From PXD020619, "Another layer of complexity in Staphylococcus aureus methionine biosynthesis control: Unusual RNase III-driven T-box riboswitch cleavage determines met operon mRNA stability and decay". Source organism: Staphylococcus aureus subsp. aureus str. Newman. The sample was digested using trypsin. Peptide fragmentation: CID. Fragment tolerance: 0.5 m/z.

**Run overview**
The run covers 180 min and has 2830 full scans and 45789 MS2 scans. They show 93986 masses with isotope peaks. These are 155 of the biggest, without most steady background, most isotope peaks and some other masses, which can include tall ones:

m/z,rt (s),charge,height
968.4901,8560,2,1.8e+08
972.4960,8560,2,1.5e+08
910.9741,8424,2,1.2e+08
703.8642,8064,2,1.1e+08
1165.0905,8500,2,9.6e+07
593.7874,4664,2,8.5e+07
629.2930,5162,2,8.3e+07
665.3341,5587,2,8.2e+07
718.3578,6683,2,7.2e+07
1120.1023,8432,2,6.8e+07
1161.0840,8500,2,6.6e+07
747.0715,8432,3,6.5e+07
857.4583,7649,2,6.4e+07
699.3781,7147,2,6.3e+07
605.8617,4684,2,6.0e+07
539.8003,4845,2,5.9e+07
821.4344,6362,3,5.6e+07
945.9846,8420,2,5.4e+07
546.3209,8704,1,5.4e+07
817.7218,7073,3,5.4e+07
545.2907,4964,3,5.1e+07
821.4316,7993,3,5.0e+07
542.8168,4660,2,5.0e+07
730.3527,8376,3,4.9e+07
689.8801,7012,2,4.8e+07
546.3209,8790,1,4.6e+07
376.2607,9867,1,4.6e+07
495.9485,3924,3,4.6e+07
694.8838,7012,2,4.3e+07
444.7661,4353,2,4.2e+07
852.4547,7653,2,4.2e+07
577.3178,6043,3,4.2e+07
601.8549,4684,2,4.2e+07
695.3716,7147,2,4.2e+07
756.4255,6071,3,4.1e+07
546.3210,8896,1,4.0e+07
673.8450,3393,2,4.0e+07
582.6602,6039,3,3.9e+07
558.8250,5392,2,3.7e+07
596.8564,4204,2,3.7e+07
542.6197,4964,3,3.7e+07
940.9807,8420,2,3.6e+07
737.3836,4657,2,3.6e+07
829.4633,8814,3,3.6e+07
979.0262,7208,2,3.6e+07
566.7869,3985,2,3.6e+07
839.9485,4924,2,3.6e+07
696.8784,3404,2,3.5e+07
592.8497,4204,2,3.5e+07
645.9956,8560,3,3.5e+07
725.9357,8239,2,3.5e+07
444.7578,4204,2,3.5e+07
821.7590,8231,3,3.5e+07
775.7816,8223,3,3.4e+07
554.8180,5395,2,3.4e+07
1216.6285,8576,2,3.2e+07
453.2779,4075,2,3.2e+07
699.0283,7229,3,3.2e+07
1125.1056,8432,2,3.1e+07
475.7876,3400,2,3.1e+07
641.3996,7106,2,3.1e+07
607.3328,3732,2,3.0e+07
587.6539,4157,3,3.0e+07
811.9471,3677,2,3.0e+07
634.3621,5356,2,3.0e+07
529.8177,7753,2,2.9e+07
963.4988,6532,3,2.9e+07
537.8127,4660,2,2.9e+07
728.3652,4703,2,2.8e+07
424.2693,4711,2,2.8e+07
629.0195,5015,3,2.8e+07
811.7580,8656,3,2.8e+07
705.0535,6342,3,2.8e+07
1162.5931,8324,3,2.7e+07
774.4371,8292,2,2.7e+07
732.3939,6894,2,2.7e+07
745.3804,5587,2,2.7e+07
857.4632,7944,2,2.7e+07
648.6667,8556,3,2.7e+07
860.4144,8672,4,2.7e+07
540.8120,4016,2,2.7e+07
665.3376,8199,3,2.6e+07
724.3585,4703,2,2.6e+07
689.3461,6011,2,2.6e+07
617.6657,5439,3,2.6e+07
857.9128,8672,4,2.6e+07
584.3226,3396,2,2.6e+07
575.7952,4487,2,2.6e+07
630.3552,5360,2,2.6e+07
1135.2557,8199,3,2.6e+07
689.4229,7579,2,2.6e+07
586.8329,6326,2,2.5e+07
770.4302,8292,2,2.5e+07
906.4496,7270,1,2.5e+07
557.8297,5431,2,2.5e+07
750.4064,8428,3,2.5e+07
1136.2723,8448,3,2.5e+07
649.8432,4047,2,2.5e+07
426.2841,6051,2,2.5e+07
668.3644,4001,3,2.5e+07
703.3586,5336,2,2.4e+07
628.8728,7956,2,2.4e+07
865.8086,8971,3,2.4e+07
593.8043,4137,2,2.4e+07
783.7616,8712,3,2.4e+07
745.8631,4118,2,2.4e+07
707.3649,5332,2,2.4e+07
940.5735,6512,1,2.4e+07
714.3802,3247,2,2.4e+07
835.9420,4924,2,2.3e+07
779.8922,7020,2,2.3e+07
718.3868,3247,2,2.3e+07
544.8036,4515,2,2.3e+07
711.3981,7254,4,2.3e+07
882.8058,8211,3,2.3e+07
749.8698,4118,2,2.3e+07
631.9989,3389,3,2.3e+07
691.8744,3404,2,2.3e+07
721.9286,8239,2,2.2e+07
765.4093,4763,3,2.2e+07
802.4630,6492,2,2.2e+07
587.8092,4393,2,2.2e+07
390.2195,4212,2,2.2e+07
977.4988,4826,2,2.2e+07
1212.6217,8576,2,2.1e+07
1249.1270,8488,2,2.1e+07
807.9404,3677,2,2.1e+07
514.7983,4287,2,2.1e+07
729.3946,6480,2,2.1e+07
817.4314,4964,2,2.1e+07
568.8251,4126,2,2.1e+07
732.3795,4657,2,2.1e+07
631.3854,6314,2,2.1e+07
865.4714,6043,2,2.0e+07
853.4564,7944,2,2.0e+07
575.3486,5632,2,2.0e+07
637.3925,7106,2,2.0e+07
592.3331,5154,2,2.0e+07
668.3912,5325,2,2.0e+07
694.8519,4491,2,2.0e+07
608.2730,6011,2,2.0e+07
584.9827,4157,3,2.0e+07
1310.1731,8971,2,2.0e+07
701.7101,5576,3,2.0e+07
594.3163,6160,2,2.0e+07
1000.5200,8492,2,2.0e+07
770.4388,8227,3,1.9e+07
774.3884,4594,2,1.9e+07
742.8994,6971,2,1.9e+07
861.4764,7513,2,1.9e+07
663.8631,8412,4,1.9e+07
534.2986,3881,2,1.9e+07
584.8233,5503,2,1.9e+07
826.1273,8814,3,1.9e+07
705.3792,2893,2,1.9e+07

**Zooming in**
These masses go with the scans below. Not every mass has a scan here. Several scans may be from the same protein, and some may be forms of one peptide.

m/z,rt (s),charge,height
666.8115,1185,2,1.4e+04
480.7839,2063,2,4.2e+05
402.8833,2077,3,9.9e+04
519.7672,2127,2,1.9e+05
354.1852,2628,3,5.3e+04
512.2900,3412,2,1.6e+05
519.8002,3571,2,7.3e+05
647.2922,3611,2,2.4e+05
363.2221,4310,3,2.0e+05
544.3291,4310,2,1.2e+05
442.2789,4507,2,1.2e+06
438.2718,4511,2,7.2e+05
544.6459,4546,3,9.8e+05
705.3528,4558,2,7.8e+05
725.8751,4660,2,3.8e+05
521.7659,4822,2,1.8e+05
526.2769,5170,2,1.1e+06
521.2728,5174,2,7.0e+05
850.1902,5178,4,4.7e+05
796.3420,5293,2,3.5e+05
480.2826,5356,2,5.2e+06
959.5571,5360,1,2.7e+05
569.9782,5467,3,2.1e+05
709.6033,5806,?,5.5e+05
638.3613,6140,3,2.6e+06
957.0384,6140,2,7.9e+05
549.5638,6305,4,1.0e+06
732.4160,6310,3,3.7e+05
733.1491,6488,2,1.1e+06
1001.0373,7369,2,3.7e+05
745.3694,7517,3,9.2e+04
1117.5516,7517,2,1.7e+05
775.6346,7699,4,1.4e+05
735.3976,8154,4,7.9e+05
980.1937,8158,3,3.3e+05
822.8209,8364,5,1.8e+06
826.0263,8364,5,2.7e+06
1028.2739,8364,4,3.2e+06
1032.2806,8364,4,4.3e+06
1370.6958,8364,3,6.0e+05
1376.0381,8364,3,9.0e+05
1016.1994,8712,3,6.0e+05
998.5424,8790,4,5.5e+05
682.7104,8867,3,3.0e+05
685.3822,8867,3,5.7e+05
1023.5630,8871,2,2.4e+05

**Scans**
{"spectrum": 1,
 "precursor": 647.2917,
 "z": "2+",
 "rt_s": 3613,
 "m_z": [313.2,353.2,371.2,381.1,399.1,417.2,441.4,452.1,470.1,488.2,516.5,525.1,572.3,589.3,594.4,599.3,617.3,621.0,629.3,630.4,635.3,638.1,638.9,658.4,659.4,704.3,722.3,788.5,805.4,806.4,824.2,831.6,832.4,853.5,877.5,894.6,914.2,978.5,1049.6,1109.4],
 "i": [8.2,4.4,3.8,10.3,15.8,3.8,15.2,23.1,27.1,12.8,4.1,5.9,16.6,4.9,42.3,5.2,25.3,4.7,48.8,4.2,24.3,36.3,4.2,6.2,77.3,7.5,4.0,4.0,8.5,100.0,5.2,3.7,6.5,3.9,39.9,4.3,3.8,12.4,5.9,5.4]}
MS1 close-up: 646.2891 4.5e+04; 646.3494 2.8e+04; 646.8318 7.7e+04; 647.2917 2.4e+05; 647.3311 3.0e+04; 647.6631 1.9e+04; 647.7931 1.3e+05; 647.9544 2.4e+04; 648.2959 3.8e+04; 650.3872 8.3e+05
Peak assignments: y2 (313.2), b4-H2O (399.1), b4 (417.2), y3 (441.4), b5-H2O (470.1), b5 (488.2), y4 (572.3), b6-H2O (617.3), b6 (635.3), prec-H2O 2+ (638.1), y5 (659.4), b7-H2O (704.3), b7 (722.3), y6-H2O (788.5), y6 (806.4), b8 (853.5), y7 (877.5), y8 (978.5), y9 (1049.6), b10 (1109.4)
Possible sequences:
- EDATAFSMQQR[+10.0083] 0.99

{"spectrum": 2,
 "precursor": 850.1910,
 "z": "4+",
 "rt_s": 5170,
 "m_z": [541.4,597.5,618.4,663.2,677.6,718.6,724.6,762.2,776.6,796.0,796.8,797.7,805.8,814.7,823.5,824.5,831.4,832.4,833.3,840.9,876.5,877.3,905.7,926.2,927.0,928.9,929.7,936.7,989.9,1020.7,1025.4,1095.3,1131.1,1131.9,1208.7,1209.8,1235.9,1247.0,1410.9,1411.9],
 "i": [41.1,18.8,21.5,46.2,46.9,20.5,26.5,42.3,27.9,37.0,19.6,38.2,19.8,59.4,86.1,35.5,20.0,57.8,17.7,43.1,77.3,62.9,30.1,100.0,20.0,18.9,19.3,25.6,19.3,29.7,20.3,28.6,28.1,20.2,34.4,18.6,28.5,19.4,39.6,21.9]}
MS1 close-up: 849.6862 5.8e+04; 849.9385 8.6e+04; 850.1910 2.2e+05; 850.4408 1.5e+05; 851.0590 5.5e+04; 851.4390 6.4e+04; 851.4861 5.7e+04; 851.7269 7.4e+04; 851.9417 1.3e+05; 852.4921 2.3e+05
Peak assignments: -
Possible sequences: none found

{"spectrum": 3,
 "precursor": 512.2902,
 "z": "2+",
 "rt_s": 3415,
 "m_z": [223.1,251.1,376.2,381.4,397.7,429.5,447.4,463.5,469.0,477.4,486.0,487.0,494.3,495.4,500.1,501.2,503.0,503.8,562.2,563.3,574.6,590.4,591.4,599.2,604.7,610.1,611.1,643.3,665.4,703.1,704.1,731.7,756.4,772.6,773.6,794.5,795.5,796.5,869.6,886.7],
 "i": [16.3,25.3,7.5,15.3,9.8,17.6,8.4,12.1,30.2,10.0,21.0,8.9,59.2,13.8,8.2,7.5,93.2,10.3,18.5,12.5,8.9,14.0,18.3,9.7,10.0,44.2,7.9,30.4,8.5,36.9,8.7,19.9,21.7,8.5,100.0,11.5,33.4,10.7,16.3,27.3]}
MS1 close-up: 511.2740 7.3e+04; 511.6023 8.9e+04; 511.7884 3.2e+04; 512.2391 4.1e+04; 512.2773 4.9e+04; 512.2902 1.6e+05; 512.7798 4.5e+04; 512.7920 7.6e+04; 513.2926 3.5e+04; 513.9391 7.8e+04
Peak assignments: a2 (223.1), b2 (251.1), y3 (381.4), prec-H2O 2+ (503.0), y5 (610.1), y5 M+1 (611.1), b5 (643.3), b6 (756.4), y6 (773.6), b7 or y7-NH3 (869.6), y7 (886.7)
Possible sequences:
- HIYNDILK[+8.0142] 0.99

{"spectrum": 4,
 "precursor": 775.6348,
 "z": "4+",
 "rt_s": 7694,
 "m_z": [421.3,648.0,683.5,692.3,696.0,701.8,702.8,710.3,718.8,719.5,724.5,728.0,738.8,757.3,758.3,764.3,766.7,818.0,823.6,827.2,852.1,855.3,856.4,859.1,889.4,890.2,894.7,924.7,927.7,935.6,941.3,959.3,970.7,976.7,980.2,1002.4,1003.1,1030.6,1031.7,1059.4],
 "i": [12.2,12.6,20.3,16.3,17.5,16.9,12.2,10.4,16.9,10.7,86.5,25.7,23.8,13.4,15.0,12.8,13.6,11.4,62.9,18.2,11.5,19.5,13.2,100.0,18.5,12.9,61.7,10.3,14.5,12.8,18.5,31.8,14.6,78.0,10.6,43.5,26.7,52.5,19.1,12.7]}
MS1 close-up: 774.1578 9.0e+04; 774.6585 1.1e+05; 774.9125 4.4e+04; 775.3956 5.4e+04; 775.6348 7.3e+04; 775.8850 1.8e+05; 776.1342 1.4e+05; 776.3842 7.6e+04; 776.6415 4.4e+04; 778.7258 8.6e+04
Peak assignments: b13 2+ (692.3), y11 2+ (696.0), y12 2+ (724.5), b14 2+ (728.0), b16-H2O 2+ (818.0), y14 2+ (823.6), b16 2+ (827.2), b17 2+ (855.3), y15 2+ (859.1), y24 3+ (889.4), y16 2+ or y7 (894.7), y25 3+ (927.7), y17 2+ (959.3), y26 3+ (976.7), y18 2+ (1002.4), y19 2+ (1059.4)
Possible sequences:
- ATFDIHNSPLSEAAVVGFEYGYNVENKK 0.90

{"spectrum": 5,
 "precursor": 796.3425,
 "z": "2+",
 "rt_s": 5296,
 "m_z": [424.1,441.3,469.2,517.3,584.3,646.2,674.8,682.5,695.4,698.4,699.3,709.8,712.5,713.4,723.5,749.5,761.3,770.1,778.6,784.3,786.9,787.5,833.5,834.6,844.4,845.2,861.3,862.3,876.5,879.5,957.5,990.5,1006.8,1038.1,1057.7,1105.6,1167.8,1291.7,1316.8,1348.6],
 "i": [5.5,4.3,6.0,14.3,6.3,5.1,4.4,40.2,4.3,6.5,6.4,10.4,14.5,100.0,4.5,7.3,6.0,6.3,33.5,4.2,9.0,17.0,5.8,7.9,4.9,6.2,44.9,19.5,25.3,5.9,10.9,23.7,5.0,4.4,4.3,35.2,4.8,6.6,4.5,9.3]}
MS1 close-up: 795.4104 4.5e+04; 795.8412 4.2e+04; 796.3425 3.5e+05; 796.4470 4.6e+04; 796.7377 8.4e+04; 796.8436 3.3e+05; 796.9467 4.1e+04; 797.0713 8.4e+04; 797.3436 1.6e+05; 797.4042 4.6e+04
Peak assignments: b4-H2O (469.2), y4 (517.3), b5-H2O (584.3), y11 2+ (674.8), y6-H2O (695.4), b6-H2O (698.4), y6 (713.4), prec-H2O 2+ (787.5), b7-H2O (861.3), y7 (876.5), b7 (879.5), y8 (990.5), y9 (1105.6), y10 (1291.7), y11 (1348.6)
Possible sequences:
- ENGWDNYPVC[+57.0215]MAK[+8.0142] 0.99

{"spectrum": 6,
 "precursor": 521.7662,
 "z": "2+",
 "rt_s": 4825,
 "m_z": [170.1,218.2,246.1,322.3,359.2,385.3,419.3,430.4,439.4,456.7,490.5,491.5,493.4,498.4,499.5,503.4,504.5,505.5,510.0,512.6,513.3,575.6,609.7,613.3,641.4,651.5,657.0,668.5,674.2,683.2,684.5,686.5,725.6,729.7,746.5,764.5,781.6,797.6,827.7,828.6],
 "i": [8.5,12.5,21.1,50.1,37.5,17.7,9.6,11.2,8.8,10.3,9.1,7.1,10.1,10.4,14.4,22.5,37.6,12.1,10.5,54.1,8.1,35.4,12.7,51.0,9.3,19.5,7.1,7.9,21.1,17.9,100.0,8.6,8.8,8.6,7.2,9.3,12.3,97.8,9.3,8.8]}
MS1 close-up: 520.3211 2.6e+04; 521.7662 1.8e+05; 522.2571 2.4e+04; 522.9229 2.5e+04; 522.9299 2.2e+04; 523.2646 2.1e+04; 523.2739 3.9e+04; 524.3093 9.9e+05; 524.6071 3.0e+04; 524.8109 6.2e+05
Peak assignments: a2 (218.2), b2 (246.1), b3 (359.2), y3 (385.3), b4 (430.4), y4 (498.4), prec-H2O 2+ (512.6), y5 (613.3), b6-NH3 (641.4), y6 (684.5), y7 (797.6)
Possible sequences:
- NMLADIAER[+10.0083] 0.99

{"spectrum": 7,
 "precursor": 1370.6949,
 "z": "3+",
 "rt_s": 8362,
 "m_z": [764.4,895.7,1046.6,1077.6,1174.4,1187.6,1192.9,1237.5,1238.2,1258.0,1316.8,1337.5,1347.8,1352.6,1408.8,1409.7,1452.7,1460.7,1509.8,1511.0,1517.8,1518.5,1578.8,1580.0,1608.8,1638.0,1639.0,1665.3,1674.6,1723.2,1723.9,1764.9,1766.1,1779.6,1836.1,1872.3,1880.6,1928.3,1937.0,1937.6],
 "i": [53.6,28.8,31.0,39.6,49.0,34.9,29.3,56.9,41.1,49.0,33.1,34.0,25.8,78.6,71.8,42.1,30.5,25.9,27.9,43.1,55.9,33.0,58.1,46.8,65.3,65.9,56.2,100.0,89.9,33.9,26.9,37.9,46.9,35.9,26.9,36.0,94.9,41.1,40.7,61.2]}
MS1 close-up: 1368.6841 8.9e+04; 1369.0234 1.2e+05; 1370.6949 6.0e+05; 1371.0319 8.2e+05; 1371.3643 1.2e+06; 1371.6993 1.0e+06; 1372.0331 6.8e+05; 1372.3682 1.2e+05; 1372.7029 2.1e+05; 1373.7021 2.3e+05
Peak assignments: y6 (764.4), b8 (895.7), y9 (1077.6), y10 (1192.9), y23 2+ (1237.5), y12 (1408.8), y12 M+1 (1409.7), b14 (1509.8), y14 (1578.8), b15 (1638.0), b15 M+1 (1639.0), y31 2+ (1665.3), y16 (1764.9), y16 M+1 (1766.1), y17 (1836.1)
Possible sequences:
- THLSDLDIANQSTLQPIKDIAASVGISEDALEPYGHYK 0.90

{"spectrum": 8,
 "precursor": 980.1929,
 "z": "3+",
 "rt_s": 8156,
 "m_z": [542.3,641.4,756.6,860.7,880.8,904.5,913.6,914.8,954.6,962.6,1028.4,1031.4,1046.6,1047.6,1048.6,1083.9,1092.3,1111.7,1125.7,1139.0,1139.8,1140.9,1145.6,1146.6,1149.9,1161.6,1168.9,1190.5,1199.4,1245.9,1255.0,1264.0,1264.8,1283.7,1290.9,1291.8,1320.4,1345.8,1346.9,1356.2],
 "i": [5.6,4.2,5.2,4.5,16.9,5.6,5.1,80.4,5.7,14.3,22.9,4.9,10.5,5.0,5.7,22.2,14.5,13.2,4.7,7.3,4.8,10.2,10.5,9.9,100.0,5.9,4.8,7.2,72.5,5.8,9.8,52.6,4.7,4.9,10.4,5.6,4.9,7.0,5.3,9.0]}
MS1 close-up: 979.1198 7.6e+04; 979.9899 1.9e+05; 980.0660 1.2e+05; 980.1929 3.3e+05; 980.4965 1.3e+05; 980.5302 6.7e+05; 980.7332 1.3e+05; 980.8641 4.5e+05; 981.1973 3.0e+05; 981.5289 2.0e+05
Peak assignments: b5 (542.3), b6 (641.4), y25 3+ or b17-H2O 2+ (880.8), y18 2+ (914.8), y20 2+ (1028.4), y21 2+ or b21-H2O 2+ (1092.3), b10 (1111.7), y22-H2O 2+ (1140.9), y22 2+ (1149.9), y23 2+ (1199.4), y24-H2O 2+ or y24-NH3 2+ (1255.0), y24 2+ (1264.0), b25 2+ (1283.7), y25 2+ (1320.4), y26 2+ (1356.2)
Possible sequences:
- DIALEVDQNIPAADLLSTIHAHGGNILK 0.90

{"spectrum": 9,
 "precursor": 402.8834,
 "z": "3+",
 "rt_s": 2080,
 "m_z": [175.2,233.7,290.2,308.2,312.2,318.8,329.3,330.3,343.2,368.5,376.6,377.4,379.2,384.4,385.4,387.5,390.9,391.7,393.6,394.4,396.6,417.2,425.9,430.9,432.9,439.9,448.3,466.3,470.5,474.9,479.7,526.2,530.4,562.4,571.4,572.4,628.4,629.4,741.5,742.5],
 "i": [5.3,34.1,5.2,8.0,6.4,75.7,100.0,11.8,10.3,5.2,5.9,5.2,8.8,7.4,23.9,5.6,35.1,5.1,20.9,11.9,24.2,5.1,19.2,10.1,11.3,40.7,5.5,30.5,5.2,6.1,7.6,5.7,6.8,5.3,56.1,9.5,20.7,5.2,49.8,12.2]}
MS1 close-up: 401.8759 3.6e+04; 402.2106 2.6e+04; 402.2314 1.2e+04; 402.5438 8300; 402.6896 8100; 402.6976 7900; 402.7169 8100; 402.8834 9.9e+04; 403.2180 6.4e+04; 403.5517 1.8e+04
Peak assignments: y1 (175.2), y4 2+ (233.7), y5 2+ (290.2), y3-NH3 (312.2), y6 2+ (318.8), y3 (329.3), b3 (343.2), b8-H2O 2+ (430.9), y8 2+ (432.9), b8 2+ (439.9), y4-H2O (448.3), y4 (466.3), b5 (571.4), b5 M+1 (572.4), b6 (628.4), b6 M+1 (629.4), b7 (741.5), b7 M+1 (742.5)
Possible sequences:
- RADIDGLHPGR 0.99

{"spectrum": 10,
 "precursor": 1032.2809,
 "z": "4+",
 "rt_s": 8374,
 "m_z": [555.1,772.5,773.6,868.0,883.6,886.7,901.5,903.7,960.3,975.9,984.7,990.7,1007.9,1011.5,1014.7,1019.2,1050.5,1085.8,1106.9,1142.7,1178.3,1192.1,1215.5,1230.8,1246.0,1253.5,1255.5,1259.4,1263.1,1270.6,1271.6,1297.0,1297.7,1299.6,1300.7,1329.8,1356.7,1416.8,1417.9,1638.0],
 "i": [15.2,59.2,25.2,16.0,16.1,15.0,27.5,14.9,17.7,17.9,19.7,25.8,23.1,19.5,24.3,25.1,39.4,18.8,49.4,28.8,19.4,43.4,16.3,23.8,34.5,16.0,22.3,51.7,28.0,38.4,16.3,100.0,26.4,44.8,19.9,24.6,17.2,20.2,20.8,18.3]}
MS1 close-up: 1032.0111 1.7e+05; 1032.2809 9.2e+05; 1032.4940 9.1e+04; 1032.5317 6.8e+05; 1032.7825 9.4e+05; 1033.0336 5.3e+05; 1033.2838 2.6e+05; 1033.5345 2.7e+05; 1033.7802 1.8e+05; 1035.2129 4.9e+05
Peak assignments: y6 (772.5), y6 M+1 (773.6), y7-H2O (883.6), y7 (901.5), y8 (1014.7), b19 2+ (1050.5), y9 (1085.8), b20 2+ (1106.9), y35 3+ (1259.4), b36 3+ or b24 2+ (1270.6), y36 3+ (1297.0), b25 2+ (1299.6), y11 (1329.8), y12 (1416.8), y12 M+1 (1417.9), b15 (1638.0)
Possible sequences:
- THLSDLDIANQSTLQPIK[+8.0142]DIAASVGISEDALEPYGHYK[+8.0142] 0.90

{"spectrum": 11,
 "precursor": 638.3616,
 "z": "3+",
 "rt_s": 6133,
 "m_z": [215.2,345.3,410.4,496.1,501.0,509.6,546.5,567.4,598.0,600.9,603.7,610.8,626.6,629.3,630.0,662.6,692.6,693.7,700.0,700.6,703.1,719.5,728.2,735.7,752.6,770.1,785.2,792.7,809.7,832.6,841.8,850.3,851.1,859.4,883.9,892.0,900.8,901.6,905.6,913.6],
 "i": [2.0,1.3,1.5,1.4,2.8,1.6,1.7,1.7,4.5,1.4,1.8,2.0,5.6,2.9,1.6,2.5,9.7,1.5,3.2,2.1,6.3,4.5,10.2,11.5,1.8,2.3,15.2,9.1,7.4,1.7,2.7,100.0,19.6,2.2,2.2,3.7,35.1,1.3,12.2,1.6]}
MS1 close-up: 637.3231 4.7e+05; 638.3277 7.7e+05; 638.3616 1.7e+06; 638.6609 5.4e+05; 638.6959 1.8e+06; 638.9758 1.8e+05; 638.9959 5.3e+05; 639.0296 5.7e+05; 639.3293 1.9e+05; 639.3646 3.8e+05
Peak assignments: y10 2+ (501.0), b11 2+ (598.0), b12 2+ (626.6), y6 (662.6), y13 2+ (700.0), y7 (719.5), y14 2+ (735.7), y15 2+ (785.2), y16 2+ (850.3), b17 2+ (883.9)
Possible sequences:
- NVMVALREPALGPTFGIK 0.99

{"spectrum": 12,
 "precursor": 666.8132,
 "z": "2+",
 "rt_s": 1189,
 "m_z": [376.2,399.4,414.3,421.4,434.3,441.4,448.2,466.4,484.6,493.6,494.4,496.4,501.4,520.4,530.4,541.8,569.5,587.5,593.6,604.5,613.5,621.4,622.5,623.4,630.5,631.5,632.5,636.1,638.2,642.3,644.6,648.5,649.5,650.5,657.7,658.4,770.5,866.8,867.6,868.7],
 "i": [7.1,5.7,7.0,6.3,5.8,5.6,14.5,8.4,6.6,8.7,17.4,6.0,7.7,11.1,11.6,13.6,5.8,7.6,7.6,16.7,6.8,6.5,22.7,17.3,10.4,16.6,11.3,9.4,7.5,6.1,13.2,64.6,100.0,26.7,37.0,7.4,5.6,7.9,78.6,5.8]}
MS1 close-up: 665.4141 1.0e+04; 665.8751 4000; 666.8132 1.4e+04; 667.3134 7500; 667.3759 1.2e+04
Peak assignments: y3 (441.4), b4-H2O (448.2), b4 (466.4), y4 (569.5), prec-H2O 2+ (657.7), y6 (770.5), y7 (867.6), y7 M+1 (868.7)
Possible sequences:
- SYSQPSNQQQR[+10.0083] 0.99

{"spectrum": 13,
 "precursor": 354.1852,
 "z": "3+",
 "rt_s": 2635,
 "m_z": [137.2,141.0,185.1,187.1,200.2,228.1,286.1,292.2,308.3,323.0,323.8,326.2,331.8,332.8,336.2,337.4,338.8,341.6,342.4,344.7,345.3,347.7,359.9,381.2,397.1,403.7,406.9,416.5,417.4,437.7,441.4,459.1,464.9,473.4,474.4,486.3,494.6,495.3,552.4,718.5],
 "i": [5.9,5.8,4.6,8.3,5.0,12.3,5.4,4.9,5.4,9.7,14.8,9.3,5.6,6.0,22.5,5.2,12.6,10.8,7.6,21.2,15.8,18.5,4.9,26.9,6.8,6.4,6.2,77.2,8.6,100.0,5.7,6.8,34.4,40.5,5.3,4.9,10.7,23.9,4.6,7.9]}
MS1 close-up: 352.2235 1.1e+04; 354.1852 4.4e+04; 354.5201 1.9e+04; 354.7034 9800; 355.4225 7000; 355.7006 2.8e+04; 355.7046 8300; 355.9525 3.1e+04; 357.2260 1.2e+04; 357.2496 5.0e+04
Peak assignments: y1 (185.1), b2 (187.1), y6 2+ (323.8), y7 2+ (381.2), y8 2+ (437.7), y9 2+ (495.3)
Possible sequences:
- ADIDGLHPGR[+10.0083] 0.99

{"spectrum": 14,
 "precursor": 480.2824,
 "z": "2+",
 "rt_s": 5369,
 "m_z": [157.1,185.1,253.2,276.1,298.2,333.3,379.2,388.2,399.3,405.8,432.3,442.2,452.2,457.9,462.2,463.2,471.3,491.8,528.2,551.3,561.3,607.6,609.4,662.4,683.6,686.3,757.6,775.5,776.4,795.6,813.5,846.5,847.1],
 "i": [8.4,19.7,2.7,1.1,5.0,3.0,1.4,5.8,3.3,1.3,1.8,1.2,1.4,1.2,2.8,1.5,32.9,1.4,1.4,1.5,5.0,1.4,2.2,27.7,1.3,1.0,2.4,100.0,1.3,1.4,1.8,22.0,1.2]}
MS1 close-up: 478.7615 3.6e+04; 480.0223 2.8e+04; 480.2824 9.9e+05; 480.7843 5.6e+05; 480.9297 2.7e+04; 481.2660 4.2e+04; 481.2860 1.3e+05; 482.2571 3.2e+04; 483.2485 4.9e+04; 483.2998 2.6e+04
Peak assignments: a2 (157.1), b2 (185.1), b3 (298.2), y2 (333.3), y6 2+ (388.2), b4 (399.3), y3 (432.3), prec-H2O 2+ (471.3), y4 (561.3), b6-H2O (609.4), y5 (662.4), y6-H2O (757.6), y6 (775.5), y6 M+1 (776.4), b7 (813.5), y7 (846.5)
Possible sequences:
- IALTEVWK 0.99

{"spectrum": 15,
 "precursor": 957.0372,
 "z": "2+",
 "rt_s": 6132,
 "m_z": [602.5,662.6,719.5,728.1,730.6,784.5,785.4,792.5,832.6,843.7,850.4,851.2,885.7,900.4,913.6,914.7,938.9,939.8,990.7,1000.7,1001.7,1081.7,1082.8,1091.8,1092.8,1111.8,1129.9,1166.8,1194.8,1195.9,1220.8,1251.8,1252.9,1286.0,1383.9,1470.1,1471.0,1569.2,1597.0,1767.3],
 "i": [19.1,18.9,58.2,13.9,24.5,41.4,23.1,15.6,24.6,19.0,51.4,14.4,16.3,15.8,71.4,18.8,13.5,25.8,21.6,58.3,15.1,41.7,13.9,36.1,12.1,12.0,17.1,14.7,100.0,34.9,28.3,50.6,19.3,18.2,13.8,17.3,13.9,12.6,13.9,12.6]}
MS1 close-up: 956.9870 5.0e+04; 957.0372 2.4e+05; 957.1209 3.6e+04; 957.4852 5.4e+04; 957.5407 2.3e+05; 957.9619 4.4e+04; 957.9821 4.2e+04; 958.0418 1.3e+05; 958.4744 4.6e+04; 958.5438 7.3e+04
Same neutral mass as scan 11, at another charge and at about the same time. Recurring here: scan 11's y6, y7 and y16 2+.
Peak assignments: y6 (662.6), y7 (719.5), b7 (784.5), b7 M+1 (785.4), y8 (832.6), y16 2+ (850.4), a8 or y9-H2O (885.7), y17 2+ (900.4), b8 (913.6), b8 M+1 (914.7), y10 (1000.7), y10 M+1 (1001.7), b10 (1081.7), b10 M+1 (1082.8), y11-H2O (1111.8), y11 (1129.9), a11 (1166.8), b11 (1194.8), b11 M+1 (1195.9), b12 (1251.8), b12 M+1 (1252.9), y12 (1286.0), y14 (1470.1), y14 M+1 (1471.0), y15 (1569.2), b15 (1597.0)
Possible sequences:
- NVMVALREPALGPTFGIK 0.99

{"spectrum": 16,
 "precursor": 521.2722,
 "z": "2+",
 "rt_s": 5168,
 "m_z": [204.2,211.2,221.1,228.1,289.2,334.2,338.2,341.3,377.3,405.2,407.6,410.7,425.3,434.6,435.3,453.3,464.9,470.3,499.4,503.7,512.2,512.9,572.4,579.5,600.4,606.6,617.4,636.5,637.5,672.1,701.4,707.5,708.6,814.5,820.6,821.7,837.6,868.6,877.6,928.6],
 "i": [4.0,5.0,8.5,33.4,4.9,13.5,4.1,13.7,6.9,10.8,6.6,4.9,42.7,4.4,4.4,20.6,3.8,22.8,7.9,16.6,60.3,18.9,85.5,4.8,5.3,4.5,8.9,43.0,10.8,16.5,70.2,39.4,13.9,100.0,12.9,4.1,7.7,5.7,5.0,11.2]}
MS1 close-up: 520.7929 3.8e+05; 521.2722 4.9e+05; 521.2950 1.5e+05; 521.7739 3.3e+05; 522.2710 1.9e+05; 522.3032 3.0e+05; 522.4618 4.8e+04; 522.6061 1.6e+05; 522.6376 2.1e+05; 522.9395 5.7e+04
Peak assignments: b2-NH3 (211.2), b2 (228.1), y2 (338.2), b3 (341.3), y3 (425.3), b4-NH3 (453.3), y7 2+ (464.9), b4 (470.3), prec-H2O 2+ (512.2), y4 (572.4), b5-NH3 (600.4), b5 (617.4), y5 (701.4), y6 (814.5), y7 (928.6)
Possible sequences:
- LNLEFSYR 0.99

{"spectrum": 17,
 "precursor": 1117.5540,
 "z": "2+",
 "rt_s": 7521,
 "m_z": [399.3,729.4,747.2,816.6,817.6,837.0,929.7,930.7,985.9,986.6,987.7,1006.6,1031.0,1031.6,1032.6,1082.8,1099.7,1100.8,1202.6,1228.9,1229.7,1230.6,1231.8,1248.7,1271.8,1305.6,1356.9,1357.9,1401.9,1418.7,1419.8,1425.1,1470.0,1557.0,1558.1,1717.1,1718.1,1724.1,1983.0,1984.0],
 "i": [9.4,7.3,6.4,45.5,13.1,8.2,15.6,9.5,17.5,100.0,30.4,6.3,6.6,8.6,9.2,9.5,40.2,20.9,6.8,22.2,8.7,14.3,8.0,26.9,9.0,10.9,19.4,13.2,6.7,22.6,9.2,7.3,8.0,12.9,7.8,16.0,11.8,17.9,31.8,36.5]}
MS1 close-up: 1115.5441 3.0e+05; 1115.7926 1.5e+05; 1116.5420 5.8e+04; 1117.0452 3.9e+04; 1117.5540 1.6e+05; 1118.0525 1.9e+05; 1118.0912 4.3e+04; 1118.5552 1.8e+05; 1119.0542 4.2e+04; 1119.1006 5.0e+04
Peak assignments: y6 (729.4), y7 (816.6), y7 M+1 (817.6), y8 (929.7), y8 M+1 (930.7), y9 (986.6), y9 M+1 (987.7), b9 (1006.6), y10-NH3 (1082.8), y10 (1099.7), y10 M+1 (1100.8), y11 (1228.9), y11 M+1 (1229.7), b11-H2O (1230.6), b11 (1248.7), b12 (1305.6), y12 (1356.9), y12 M+1 (1357.9), b13-NH3 (1401.9), b13 (1418.7), b13 M+1 (1419.8), y13 (1470.0), y14 (1557.0), y14 M+1 (1558.1), y15 (1717.1), y15 M+1 (1718.1), b18 (1983.0), b18 M+1 (1984.0)
Possible sequences:
- SEGMIC[+57.0215]SLQEIGISSNYIPK[+8.0142] 0.99

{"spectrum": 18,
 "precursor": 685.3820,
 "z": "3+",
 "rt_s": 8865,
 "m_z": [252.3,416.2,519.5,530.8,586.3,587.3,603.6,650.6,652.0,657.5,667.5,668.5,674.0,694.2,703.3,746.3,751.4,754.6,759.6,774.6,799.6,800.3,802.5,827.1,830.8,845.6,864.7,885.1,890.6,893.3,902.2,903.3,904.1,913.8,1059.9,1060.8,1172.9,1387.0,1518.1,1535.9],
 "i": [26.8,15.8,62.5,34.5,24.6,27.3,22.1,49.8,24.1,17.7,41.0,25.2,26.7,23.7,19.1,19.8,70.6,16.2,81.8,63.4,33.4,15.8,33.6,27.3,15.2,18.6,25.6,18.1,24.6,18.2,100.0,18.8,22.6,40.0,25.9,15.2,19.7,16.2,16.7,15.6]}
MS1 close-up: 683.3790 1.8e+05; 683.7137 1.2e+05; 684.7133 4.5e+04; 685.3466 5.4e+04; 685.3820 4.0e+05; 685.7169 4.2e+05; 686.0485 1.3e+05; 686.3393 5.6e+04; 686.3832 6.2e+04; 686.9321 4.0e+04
Peak assignments: y2 (252.3), y5 (519.5), b13 2+ (587.3), y6 (650.6), b15-H2O 2+ (694.2), b15 2+ (703.3), y7 (751.4), y15 2+ (754.6), b16-H2O 2+ (759.6), b9 (830.8), b18 2+ (845.6), y8-H2O (864.7), b19-H2O 2+ (893.3), b19 2+ (902.2), y18-H2O 2+ (904.1), b12 (1059.9), b12 M+1 (1060.8), b13 (1172.9), b16 (1535.9)
Possible sequences:
- TGAGFIVALTGAIMTMPGLPK[+8.0142] 0.90

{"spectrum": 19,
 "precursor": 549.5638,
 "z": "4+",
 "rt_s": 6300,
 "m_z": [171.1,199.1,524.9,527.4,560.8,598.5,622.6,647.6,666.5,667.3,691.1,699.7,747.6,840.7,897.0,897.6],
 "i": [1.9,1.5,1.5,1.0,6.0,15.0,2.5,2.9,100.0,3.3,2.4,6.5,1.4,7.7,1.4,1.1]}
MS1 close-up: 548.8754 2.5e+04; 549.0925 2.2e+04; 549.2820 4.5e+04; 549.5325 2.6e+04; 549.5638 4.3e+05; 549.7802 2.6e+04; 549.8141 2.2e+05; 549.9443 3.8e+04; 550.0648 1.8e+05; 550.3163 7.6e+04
Peak assignments: b2 (199.1), y15 3+ (560.8), y16 3+ (598.5), y11 2+ (622.6), y17 3+ (647.6), y18 3+ (666.5), y12 2+ (691.1), y19 3+ (699.7), y15 2+ (840.7)
Possible sequences:
- VVGFIGELHPILAADNDLK[+8.0142]R[+10.0083] 0.90

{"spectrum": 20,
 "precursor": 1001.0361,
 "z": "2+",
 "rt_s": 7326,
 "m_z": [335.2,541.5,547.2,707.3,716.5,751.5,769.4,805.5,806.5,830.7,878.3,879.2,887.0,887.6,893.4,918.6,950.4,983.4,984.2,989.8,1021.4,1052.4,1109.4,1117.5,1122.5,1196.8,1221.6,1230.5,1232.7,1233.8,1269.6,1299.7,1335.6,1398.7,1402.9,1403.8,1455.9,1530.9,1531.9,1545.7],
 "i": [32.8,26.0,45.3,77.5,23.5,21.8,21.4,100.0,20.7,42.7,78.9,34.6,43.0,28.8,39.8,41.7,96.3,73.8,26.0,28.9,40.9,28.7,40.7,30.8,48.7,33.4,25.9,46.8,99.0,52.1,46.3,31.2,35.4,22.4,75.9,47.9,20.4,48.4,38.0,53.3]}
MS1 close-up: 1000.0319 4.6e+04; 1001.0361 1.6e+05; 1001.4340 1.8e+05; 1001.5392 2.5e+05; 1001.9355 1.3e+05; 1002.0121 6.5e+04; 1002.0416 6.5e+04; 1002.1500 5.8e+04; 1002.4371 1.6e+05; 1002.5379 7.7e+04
Peak assignments: y5 (541.5), b8-H2O (751.5), b8 (769.4), y7 (805.5), y7 M+1 (806.5), y16 2+ (830.7), y17 2+ (887.0), y8 (918.6), y9 (989.8), y10 (1117.5), b12 (1196.8), y11 (1232.7), y11 M+1 (1233.8), y13 (1402.9), y13 M+1 (1403.8), y14-H2O (1455.9), y15 (1530.9), y15 M+1 (1531.9)
Possible sequences:
- EVLEGAGLDQAITYSLVSK[+8.0142] 0.99

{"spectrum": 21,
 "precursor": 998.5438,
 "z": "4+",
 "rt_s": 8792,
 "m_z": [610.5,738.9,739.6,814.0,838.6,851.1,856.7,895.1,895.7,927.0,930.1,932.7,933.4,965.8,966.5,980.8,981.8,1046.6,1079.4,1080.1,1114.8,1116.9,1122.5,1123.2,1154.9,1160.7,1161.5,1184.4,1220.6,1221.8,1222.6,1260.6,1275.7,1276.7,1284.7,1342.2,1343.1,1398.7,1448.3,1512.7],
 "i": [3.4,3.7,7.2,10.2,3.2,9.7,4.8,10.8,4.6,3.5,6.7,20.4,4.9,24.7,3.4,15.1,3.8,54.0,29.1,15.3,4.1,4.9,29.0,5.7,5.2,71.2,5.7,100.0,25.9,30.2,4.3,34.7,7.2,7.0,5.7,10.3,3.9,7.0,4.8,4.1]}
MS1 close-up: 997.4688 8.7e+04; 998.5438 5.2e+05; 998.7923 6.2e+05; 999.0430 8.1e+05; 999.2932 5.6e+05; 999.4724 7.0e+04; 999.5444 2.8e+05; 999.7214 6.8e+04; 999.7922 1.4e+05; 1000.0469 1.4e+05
Peak assignments: y20 3+ (814.0), y21 3+ (856.7), y22 3+ (895.1), y23 3+ (932.7), y24 3+ (965.8), y26 3+ (1046.6), y27 3+ or b11-H2O (1079.4), y18 2+ (1114.8), y28 3+ (1122.5), y29 3+ (1160.7), y30 3+ (1184.4), y20 2+ (1220.6), y31 3+ (1221.8), y22 2+ (1342.2)
Possible sequences:
- GGVDLANEVLEVIDQPNSFK[+8.0142]PLYELELPLEQK[+8.0142]IEK[+8.0142] 0.85
- other 0.15

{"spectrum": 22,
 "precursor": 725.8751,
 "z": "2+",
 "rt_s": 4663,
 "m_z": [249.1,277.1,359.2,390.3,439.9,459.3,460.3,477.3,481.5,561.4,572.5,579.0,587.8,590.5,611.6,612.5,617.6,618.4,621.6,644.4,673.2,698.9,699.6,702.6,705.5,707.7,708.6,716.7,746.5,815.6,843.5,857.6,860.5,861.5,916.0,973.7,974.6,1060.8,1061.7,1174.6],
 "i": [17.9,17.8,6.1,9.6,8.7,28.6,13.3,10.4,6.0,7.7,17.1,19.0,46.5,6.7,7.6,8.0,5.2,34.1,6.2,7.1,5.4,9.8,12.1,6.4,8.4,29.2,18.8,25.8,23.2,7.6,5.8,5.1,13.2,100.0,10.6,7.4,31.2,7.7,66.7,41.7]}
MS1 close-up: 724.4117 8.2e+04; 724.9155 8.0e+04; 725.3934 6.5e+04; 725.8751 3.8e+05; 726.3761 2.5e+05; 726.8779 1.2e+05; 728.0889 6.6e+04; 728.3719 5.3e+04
Peak assignments: a2 (249.1), b2 (277.1), y3 (359.2), b3 (390.3), b4-H2O (459.3), y4 (460.3), b4 (477.3), y5 (561.4), b5-H2O (572.5), y11-H2O 2+ (579.0), y11 2+ (587.8), b5 (590.5), y6 (618.4), y12 2+ (644.4), b6 (705.5), y7 (746.5), b7-H2O (815.6), y8-H2O (843.5), y8 (861.5), b9-H2O (973.7), y9 (974.6), y10 (1061.7), y11 (1174.6)
Possible sequences:
- YILSIDQGTTSSR[+10.0083] 0.99

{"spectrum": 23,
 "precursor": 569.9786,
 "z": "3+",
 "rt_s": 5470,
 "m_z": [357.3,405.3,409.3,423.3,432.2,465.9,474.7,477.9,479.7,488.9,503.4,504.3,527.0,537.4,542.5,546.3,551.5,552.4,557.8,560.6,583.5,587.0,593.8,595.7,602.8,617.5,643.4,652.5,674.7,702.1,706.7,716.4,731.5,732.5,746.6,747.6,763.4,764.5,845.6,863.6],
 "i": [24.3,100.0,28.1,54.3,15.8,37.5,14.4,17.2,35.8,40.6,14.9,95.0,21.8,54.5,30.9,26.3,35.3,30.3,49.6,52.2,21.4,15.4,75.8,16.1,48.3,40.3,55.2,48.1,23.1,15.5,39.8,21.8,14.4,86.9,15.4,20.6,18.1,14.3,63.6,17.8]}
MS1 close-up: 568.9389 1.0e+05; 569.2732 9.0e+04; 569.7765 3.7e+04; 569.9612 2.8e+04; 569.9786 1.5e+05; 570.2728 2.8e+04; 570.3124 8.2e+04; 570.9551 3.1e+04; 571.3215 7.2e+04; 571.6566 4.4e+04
Peak assignments: y3 (405.3), y7 2+ or b7-H2O 2+ (423.3), b7 2+ (432.2), b8 2+ (488.9), y4 (504.3), y13 3+ (527.0), b9 2+ (546.3), b10 2+ (602.8), y5 (617.5), b11 2+ (652.5), y12 2+ (716.4), y6 (732.5), y7 (845.6), b7 (863.6)
Possible sequences:
- EFHK[+8.0142]DVVIDLVGYR[+10.0083] 0.99

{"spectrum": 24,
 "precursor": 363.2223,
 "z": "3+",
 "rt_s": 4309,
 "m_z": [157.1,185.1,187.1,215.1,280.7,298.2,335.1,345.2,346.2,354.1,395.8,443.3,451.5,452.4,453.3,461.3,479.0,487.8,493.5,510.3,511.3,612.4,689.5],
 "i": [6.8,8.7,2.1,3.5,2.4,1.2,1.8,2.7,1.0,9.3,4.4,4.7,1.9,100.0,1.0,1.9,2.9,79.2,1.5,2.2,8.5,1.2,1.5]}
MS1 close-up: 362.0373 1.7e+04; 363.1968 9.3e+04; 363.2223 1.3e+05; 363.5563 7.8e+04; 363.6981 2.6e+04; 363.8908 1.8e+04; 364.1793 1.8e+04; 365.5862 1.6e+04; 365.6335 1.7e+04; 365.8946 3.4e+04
Relative to scan 14, this peptide measures about 128.09 Da heavier. Recurring here: scan 14's b2. Moved by the same mass, divided by the ion's charge: that scan's y4 to 689.5 (y5 here), y6 2+ to 452.4 (y7 2+ here).
Peak assignments: a2 (157.1), b2 (185.1), y4 2+ (280.7), y5 2+ (345.2), y6 2+ (395.8), y7 2+ (452.4), y8-H2O 2+ (479.0), y8 2+ (487.8), b5-H2O (510.3), y5 (689.5)
Possible sequences:
- IALTEVWKK 0.99

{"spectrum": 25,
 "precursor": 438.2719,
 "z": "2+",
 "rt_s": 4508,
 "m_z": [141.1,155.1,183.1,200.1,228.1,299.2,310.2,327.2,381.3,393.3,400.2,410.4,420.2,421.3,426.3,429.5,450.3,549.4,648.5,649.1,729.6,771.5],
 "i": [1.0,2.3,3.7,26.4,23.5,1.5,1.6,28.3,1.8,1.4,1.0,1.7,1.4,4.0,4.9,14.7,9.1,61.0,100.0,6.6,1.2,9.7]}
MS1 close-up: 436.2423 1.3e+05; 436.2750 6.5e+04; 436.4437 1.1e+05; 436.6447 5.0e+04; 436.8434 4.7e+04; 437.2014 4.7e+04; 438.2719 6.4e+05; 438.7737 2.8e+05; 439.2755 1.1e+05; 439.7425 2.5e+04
Peak assignments: a2 (200.1), b2 (228.1), a3 (299.2), b3-NH3 (310.2), b3 (327.2), y3 (393.3), b4 (426.3), prec-H2O 2+ (429.5), y4 (450.3), y5 (549.4), y6 (648.5), b7 (729.6)
Possible sequences:
- NLVVGFVK 0.99

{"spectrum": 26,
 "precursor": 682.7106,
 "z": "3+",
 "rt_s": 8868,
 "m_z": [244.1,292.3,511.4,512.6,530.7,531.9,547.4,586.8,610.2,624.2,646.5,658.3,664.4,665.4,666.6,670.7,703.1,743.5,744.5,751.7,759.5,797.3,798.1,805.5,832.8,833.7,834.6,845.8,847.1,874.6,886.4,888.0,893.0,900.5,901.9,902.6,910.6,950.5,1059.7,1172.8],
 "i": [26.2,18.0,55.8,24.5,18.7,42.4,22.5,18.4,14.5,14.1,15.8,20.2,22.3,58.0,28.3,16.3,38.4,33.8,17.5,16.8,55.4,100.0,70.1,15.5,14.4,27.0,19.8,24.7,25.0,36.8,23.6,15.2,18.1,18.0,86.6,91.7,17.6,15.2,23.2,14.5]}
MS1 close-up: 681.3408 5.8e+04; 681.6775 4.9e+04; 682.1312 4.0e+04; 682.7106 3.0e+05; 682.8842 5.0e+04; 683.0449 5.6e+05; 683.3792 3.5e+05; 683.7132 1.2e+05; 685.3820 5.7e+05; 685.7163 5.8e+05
Compared with scan 18, this peptide measures about 8.01 Da lighter. The peaks in common include scan 18's b12, b13, b13 2+, b15 2+, b18 2+ and b19 2+. Moved by the same mass: that scan's y2 to 244.1, y5 to 511.4, y7 to 743.5.
Peak assignments: y2 (244.1), y5 (511.4), y5 M+1 (512.6), b12 2+ (530.7), b6 (547.4), b13 2+ (586.8), b7 (646.5), y13 2+ (665.4), b15 2+ (703.1), y7 (743.5), y7 M+1 (744.5), b16-H2O 2+ (759.5), b18 2+ (845.8), y8 (874.6), b19-H2O 2+ (893.0), b19 2+ (901.9), b20 2+ (950.5), b12 (1059.7), b13 (1172.8)
Possible sequences:
- TGAGFIVALTGAIMTMPGLPK 0.90

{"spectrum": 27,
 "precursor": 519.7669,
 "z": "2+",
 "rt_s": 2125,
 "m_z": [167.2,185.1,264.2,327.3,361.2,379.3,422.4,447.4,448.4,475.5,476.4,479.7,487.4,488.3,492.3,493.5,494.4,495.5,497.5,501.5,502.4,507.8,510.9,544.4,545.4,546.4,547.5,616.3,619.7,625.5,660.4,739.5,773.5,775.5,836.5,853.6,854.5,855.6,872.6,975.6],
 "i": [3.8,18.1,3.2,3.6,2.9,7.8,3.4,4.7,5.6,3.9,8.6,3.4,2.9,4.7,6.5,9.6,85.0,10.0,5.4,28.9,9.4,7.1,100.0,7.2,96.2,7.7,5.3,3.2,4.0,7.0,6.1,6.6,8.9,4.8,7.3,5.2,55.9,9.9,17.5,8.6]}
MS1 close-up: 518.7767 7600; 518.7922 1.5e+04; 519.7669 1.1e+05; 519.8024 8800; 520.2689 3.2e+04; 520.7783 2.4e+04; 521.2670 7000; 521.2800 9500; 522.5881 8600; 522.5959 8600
Peak assignments: y1-H2O (167.2), y1 (185.1), b3 (379.3), b4-H2O (476.4), b4 (494.4), b4 M+1 (495.5), prec-H2O 2+ (510.9), y4 (545.4), y4 M+1 (546.4), b5 (625.5), y5 (660.4), b6 (739.5), y6 (773.5), b7-H2O (836.5), b7 (854.5), b7 M+1 (855.6), y7 (872.6)
Possible sequences:
- R[+10.0083]VLDMNDR[+10.0083] 0.99

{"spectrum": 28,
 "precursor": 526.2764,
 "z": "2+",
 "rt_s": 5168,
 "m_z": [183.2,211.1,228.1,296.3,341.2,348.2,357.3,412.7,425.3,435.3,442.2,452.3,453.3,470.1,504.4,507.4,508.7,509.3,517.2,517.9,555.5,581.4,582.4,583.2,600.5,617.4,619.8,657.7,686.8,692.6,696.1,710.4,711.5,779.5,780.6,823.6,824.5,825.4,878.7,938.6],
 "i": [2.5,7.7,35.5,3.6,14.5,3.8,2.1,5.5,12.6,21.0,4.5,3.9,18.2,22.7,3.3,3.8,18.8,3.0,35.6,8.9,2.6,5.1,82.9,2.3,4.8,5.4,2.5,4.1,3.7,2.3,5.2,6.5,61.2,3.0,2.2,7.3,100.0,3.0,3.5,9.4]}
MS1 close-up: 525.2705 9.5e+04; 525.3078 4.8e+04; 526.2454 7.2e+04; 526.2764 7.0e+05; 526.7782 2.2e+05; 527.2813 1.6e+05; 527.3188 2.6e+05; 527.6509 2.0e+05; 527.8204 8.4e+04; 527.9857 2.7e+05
Relative to scan 16, the neutral mass is about 10.01 Da heavier. Recurring here: that scan's b2, b3 and b5. Moved by the same mass: that scan's y2 to 348.2, y3 to 435.3, y4 to 582.4, y5 to 711.5, y6 to 824.5.
Peak assignments: b2-NH3 (211.1), b2 (228.1), b3 (341.2), y2 (348.2), y3 (435.3), b4-H2O (452.3), b4-NH3 (453.3), b4 or y7 2+ (470.1), prec-H2O 2+ (517.2), y4 (582.4), b5-NH3 (600.5), b5 (617.4), y5 (711.5), y6 (824.5), y6 M+1 (825.4), y7 (938.6)
Possible sequences:
- LNLEFSYR[+10.0083] 0.99

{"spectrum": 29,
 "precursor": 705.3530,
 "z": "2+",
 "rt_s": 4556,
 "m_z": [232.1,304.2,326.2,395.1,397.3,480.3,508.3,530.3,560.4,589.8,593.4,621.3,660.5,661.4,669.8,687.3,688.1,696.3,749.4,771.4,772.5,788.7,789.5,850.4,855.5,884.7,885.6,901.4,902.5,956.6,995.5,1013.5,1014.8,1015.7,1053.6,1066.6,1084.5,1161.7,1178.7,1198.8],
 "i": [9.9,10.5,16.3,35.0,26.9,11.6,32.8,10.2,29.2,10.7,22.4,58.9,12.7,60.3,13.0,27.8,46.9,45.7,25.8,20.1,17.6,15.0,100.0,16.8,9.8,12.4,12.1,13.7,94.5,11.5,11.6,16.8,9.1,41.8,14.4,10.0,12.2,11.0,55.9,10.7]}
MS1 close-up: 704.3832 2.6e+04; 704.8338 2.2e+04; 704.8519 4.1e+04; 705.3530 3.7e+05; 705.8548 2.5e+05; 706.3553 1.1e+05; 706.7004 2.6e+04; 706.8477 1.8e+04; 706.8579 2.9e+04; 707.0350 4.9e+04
Peak assignments: b2 (232.1), y3 (326.2), b3 (395.1), y4 (397.3), a4 (480.3), b4 (508.3), y5 (560.4), y10 2+ (589.8), a5 (593.4), b5 (621.3), y6 (661.4), y11 2+ (669.8), prec-H2O 2+ (696.3), b6 (749.4), y7-H2O (771.4), y7 (789.5), b7 (850.4), y8 (902.5), b8-H2O (995.5), b8 (1013.5), y9 (1015.7), b9-H2O (1066.6), b9 (1084.5), y10-NH3 (1161.7), y10 (1178.7)
Possible sequences:
- AC[+57.0215]YLLQTYANGK[+8.0142] 0.99

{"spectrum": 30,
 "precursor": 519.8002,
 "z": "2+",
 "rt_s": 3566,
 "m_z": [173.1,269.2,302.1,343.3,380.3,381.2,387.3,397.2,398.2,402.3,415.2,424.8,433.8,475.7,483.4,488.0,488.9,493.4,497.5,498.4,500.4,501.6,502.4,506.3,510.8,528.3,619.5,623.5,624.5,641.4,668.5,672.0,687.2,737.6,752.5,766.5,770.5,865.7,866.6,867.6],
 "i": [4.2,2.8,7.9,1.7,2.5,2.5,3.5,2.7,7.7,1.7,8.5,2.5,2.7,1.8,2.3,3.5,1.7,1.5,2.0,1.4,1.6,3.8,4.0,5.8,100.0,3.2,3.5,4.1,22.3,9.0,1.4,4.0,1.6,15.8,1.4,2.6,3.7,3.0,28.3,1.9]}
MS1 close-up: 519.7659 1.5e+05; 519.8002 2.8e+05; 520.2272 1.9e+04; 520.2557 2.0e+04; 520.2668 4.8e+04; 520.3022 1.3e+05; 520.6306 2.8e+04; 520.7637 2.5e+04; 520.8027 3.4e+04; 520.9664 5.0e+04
Peak assignments: b2 (173.1), y2 (269.2), b3 (302.1), y3-H2O (380.3), a4 (387.3), b4-H2O (397.2), y3 (398.2), b4 (415.2), y7-H2O 2+ (424.8), y7 2+ (433.8), prec-H2O 2+ (510.8), b5 (528.3), b6-H2O (623.5), y5 (624.5), b6 (641.4), y6 (737.6), b7 (770.5), y7 (866.6), y7 M+1 (867.6)
Possible sequences:
- TAEILLENK[+8.0142] 0.99

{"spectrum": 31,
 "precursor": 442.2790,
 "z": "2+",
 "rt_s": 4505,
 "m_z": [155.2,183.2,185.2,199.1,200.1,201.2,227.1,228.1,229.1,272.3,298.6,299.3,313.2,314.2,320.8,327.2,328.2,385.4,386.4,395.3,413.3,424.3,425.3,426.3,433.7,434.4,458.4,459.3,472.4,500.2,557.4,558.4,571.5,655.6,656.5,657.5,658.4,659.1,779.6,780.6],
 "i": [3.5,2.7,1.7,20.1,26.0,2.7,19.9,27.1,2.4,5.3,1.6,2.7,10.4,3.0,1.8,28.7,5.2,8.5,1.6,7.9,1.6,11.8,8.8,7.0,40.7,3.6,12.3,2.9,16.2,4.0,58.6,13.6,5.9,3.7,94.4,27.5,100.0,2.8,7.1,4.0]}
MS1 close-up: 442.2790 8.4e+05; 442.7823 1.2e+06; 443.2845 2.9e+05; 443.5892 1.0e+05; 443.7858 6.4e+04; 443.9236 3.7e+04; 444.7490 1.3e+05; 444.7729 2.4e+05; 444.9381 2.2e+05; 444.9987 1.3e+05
Relative to scan 25, this peptide measures about 8.01 Da heavier. The peaks in common include that scan's b2, b3 and b4. Shifted by that mass: that scan's y4 to 458.4, y5 to 557.4, y6 to 656.5.
Peak assignments: y1 (155.2), a2 (200.1), b2 (228.1), a3 (299.3), b3 (327.2), y7 2+ (385.4), b4 (426.3), prec-H2O 2+ (433.7), y4 (458.4), y4 M+1 (459.3), y5 (557.4), y5 M+1 (558.4), y6 (656.5), y6 M+1 (657.5)
Possible sequences:
- NLVVGFVK[+8.0142] 0.99

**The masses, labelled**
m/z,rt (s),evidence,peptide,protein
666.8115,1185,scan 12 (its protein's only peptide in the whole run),SYSQPSNQQQR[+10.0083],Uncharacterized protein (A0A0H3KB68) (rests on one peptide)
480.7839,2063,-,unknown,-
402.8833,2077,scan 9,RADIDGLHPGR,pheT
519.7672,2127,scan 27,R[+10.0083]VLDMNDR[+10.0083],fhs
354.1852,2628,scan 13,ADIDGLHPGR[+10.0083],pheT
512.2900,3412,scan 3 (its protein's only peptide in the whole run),HIYNDILK[+8.0142],fmtA (rests on one peptide)
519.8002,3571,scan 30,TAEILLENK[+8.0142],pheT
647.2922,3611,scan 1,EDATAFSMQQR[+10.0083],pheT
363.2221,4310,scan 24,IALTEVWKK,fhs
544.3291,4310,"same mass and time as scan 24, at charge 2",IALTEVWKK,fhs
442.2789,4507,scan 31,NLVVGFVK[+8.0142],pheT
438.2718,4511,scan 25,NLVVGFVK,pheT
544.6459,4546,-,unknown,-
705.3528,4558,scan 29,AC[+57.0215]YLLQTYANGK[+8.0142],pheT
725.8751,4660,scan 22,YILSIDQGTTSSR[+10.0083],glpK
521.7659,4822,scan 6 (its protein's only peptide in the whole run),NMLADIAER[+10.0083],"Glycosyl transferase, group 1 family protein (A0A0H3K8K7) (rests on one peptide)"
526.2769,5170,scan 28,LNLEFSYR[+10.0083],pheT
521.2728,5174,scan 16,LNLEFSYR,pheT
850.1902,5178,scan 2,unknown,-
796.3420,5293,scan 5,ENGWDNYPVC[+57.0215]MAK[+8.0142],fhs
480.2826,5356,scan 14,IALTEVWK,fhs
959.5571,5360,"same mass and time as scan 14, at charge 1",IALTEVWK,fhs
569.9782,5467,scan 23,EFHK[+8.0142]DVVIDLVGYR[+10.0083],odhA
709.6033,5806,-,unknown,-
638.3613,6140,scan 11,NVMVALREPALGPTFGIK,fhs
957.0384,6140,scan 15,NVMVALREPALGPTFGIK,fhs
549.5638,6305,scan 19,VVGFIGELHPILAADNDLK[+8.0142]R[+10.0083],a variant or close relative of pheT
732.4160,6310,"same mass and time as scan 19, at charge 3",VVGFIGELHPILAADNDLK[+8.0142]R[+10.0083],a variant or close relative of pheT
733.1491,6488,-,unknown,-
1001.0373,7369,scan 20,EVLEGAGLDQAITYSLVSK[+8.0142],pheT
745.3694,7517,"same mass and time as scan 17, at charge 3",SEGMIC[+57.0215]SLQEIGISSNYIPK[+8.0142],pheT
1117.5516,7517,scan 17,SEGMIC[+57.0215]SLQEIGISSNYIPK[+8.0142],pheT
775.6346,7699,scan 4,ATFDIHNSPLSEAAVVGFEYGYNVENKK,odhA
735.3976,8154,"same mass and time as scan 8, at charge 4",DIALEVDQNIPAADLLSTIHAHGGNILK,pheT
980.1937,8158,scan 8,DIALEVDQNIPAADLLSTIHAHGGNILK,pheT
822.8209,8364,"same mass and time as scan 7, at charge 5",THLSDLDIANQSTLQPIKDIAASVGISEDALEPYGHYK,fhs
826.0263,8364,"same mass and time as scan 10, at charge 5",THLSDLDIANQSTLQPIK[+8.0142]DIAASVGISEDALEPYGHYK[+8.0142],fhs
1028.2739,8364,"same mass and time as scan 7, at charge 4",THLSDLDIANQSTLQPIKDIAASVGISEDALEPYGHYK,fhs
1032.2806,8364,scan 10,THLSDLDIANQSTLQPIK[+8.0142]DIAASVGISEDALEPYGHYK[+8.0142],fhs
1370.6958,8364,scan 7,THLSDLDIANQSTLQPIKDIAASVGISEDALEPYGHYK,fhs
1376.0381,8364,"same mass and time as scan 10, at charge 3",THLSDLDIANQSTLQPIK[+8.0142]DIAASVGISEDALEPYGHYK[+8.0142],fhs
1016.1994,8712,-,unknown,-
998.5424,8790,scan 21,GGVDLANEVLEVIDQPNSFK[+8.0142]PLYELELPLEQK[+8.0142]IEK[+8.0142],fhs
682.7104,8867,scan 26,TGAGFIVALTGAIMTMPGLPK,fhs
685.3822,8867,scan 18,TGAGFIVALTGAIMTMPGLPK[+8.0142],fhs
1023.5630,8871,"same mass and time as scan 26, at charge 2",TGAGFIVALTGAIMTMPGLPK,fhs

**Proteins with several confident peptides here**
- Scans 1, 8, 9, 13, 16, 17, 19, 20, 25, 28, 29, 30 and 31: 11 peptides of Phenylalanine--tRNA ligase beta subunit (pheT, P67040) or of its close relatives.
- Scans 4 and 23: 2 peptides of 2-oxoglutarate dehydrogenase E1 component (odhA, A6QGW6). These scans cover residues 441-454 and 648-675 of its 932 residues.
- Scans 5, 7, 10, 11, 14, 15, 18, 21, 24, 26 and 27: 8 peptides of Formate--tetrahydrofolate ligase (fhs, A6QHR5). These scans cover residues 2-39, 88-105, 165-172, 403-411, 415-449, 475-487 and 516-536 of its 555 residues.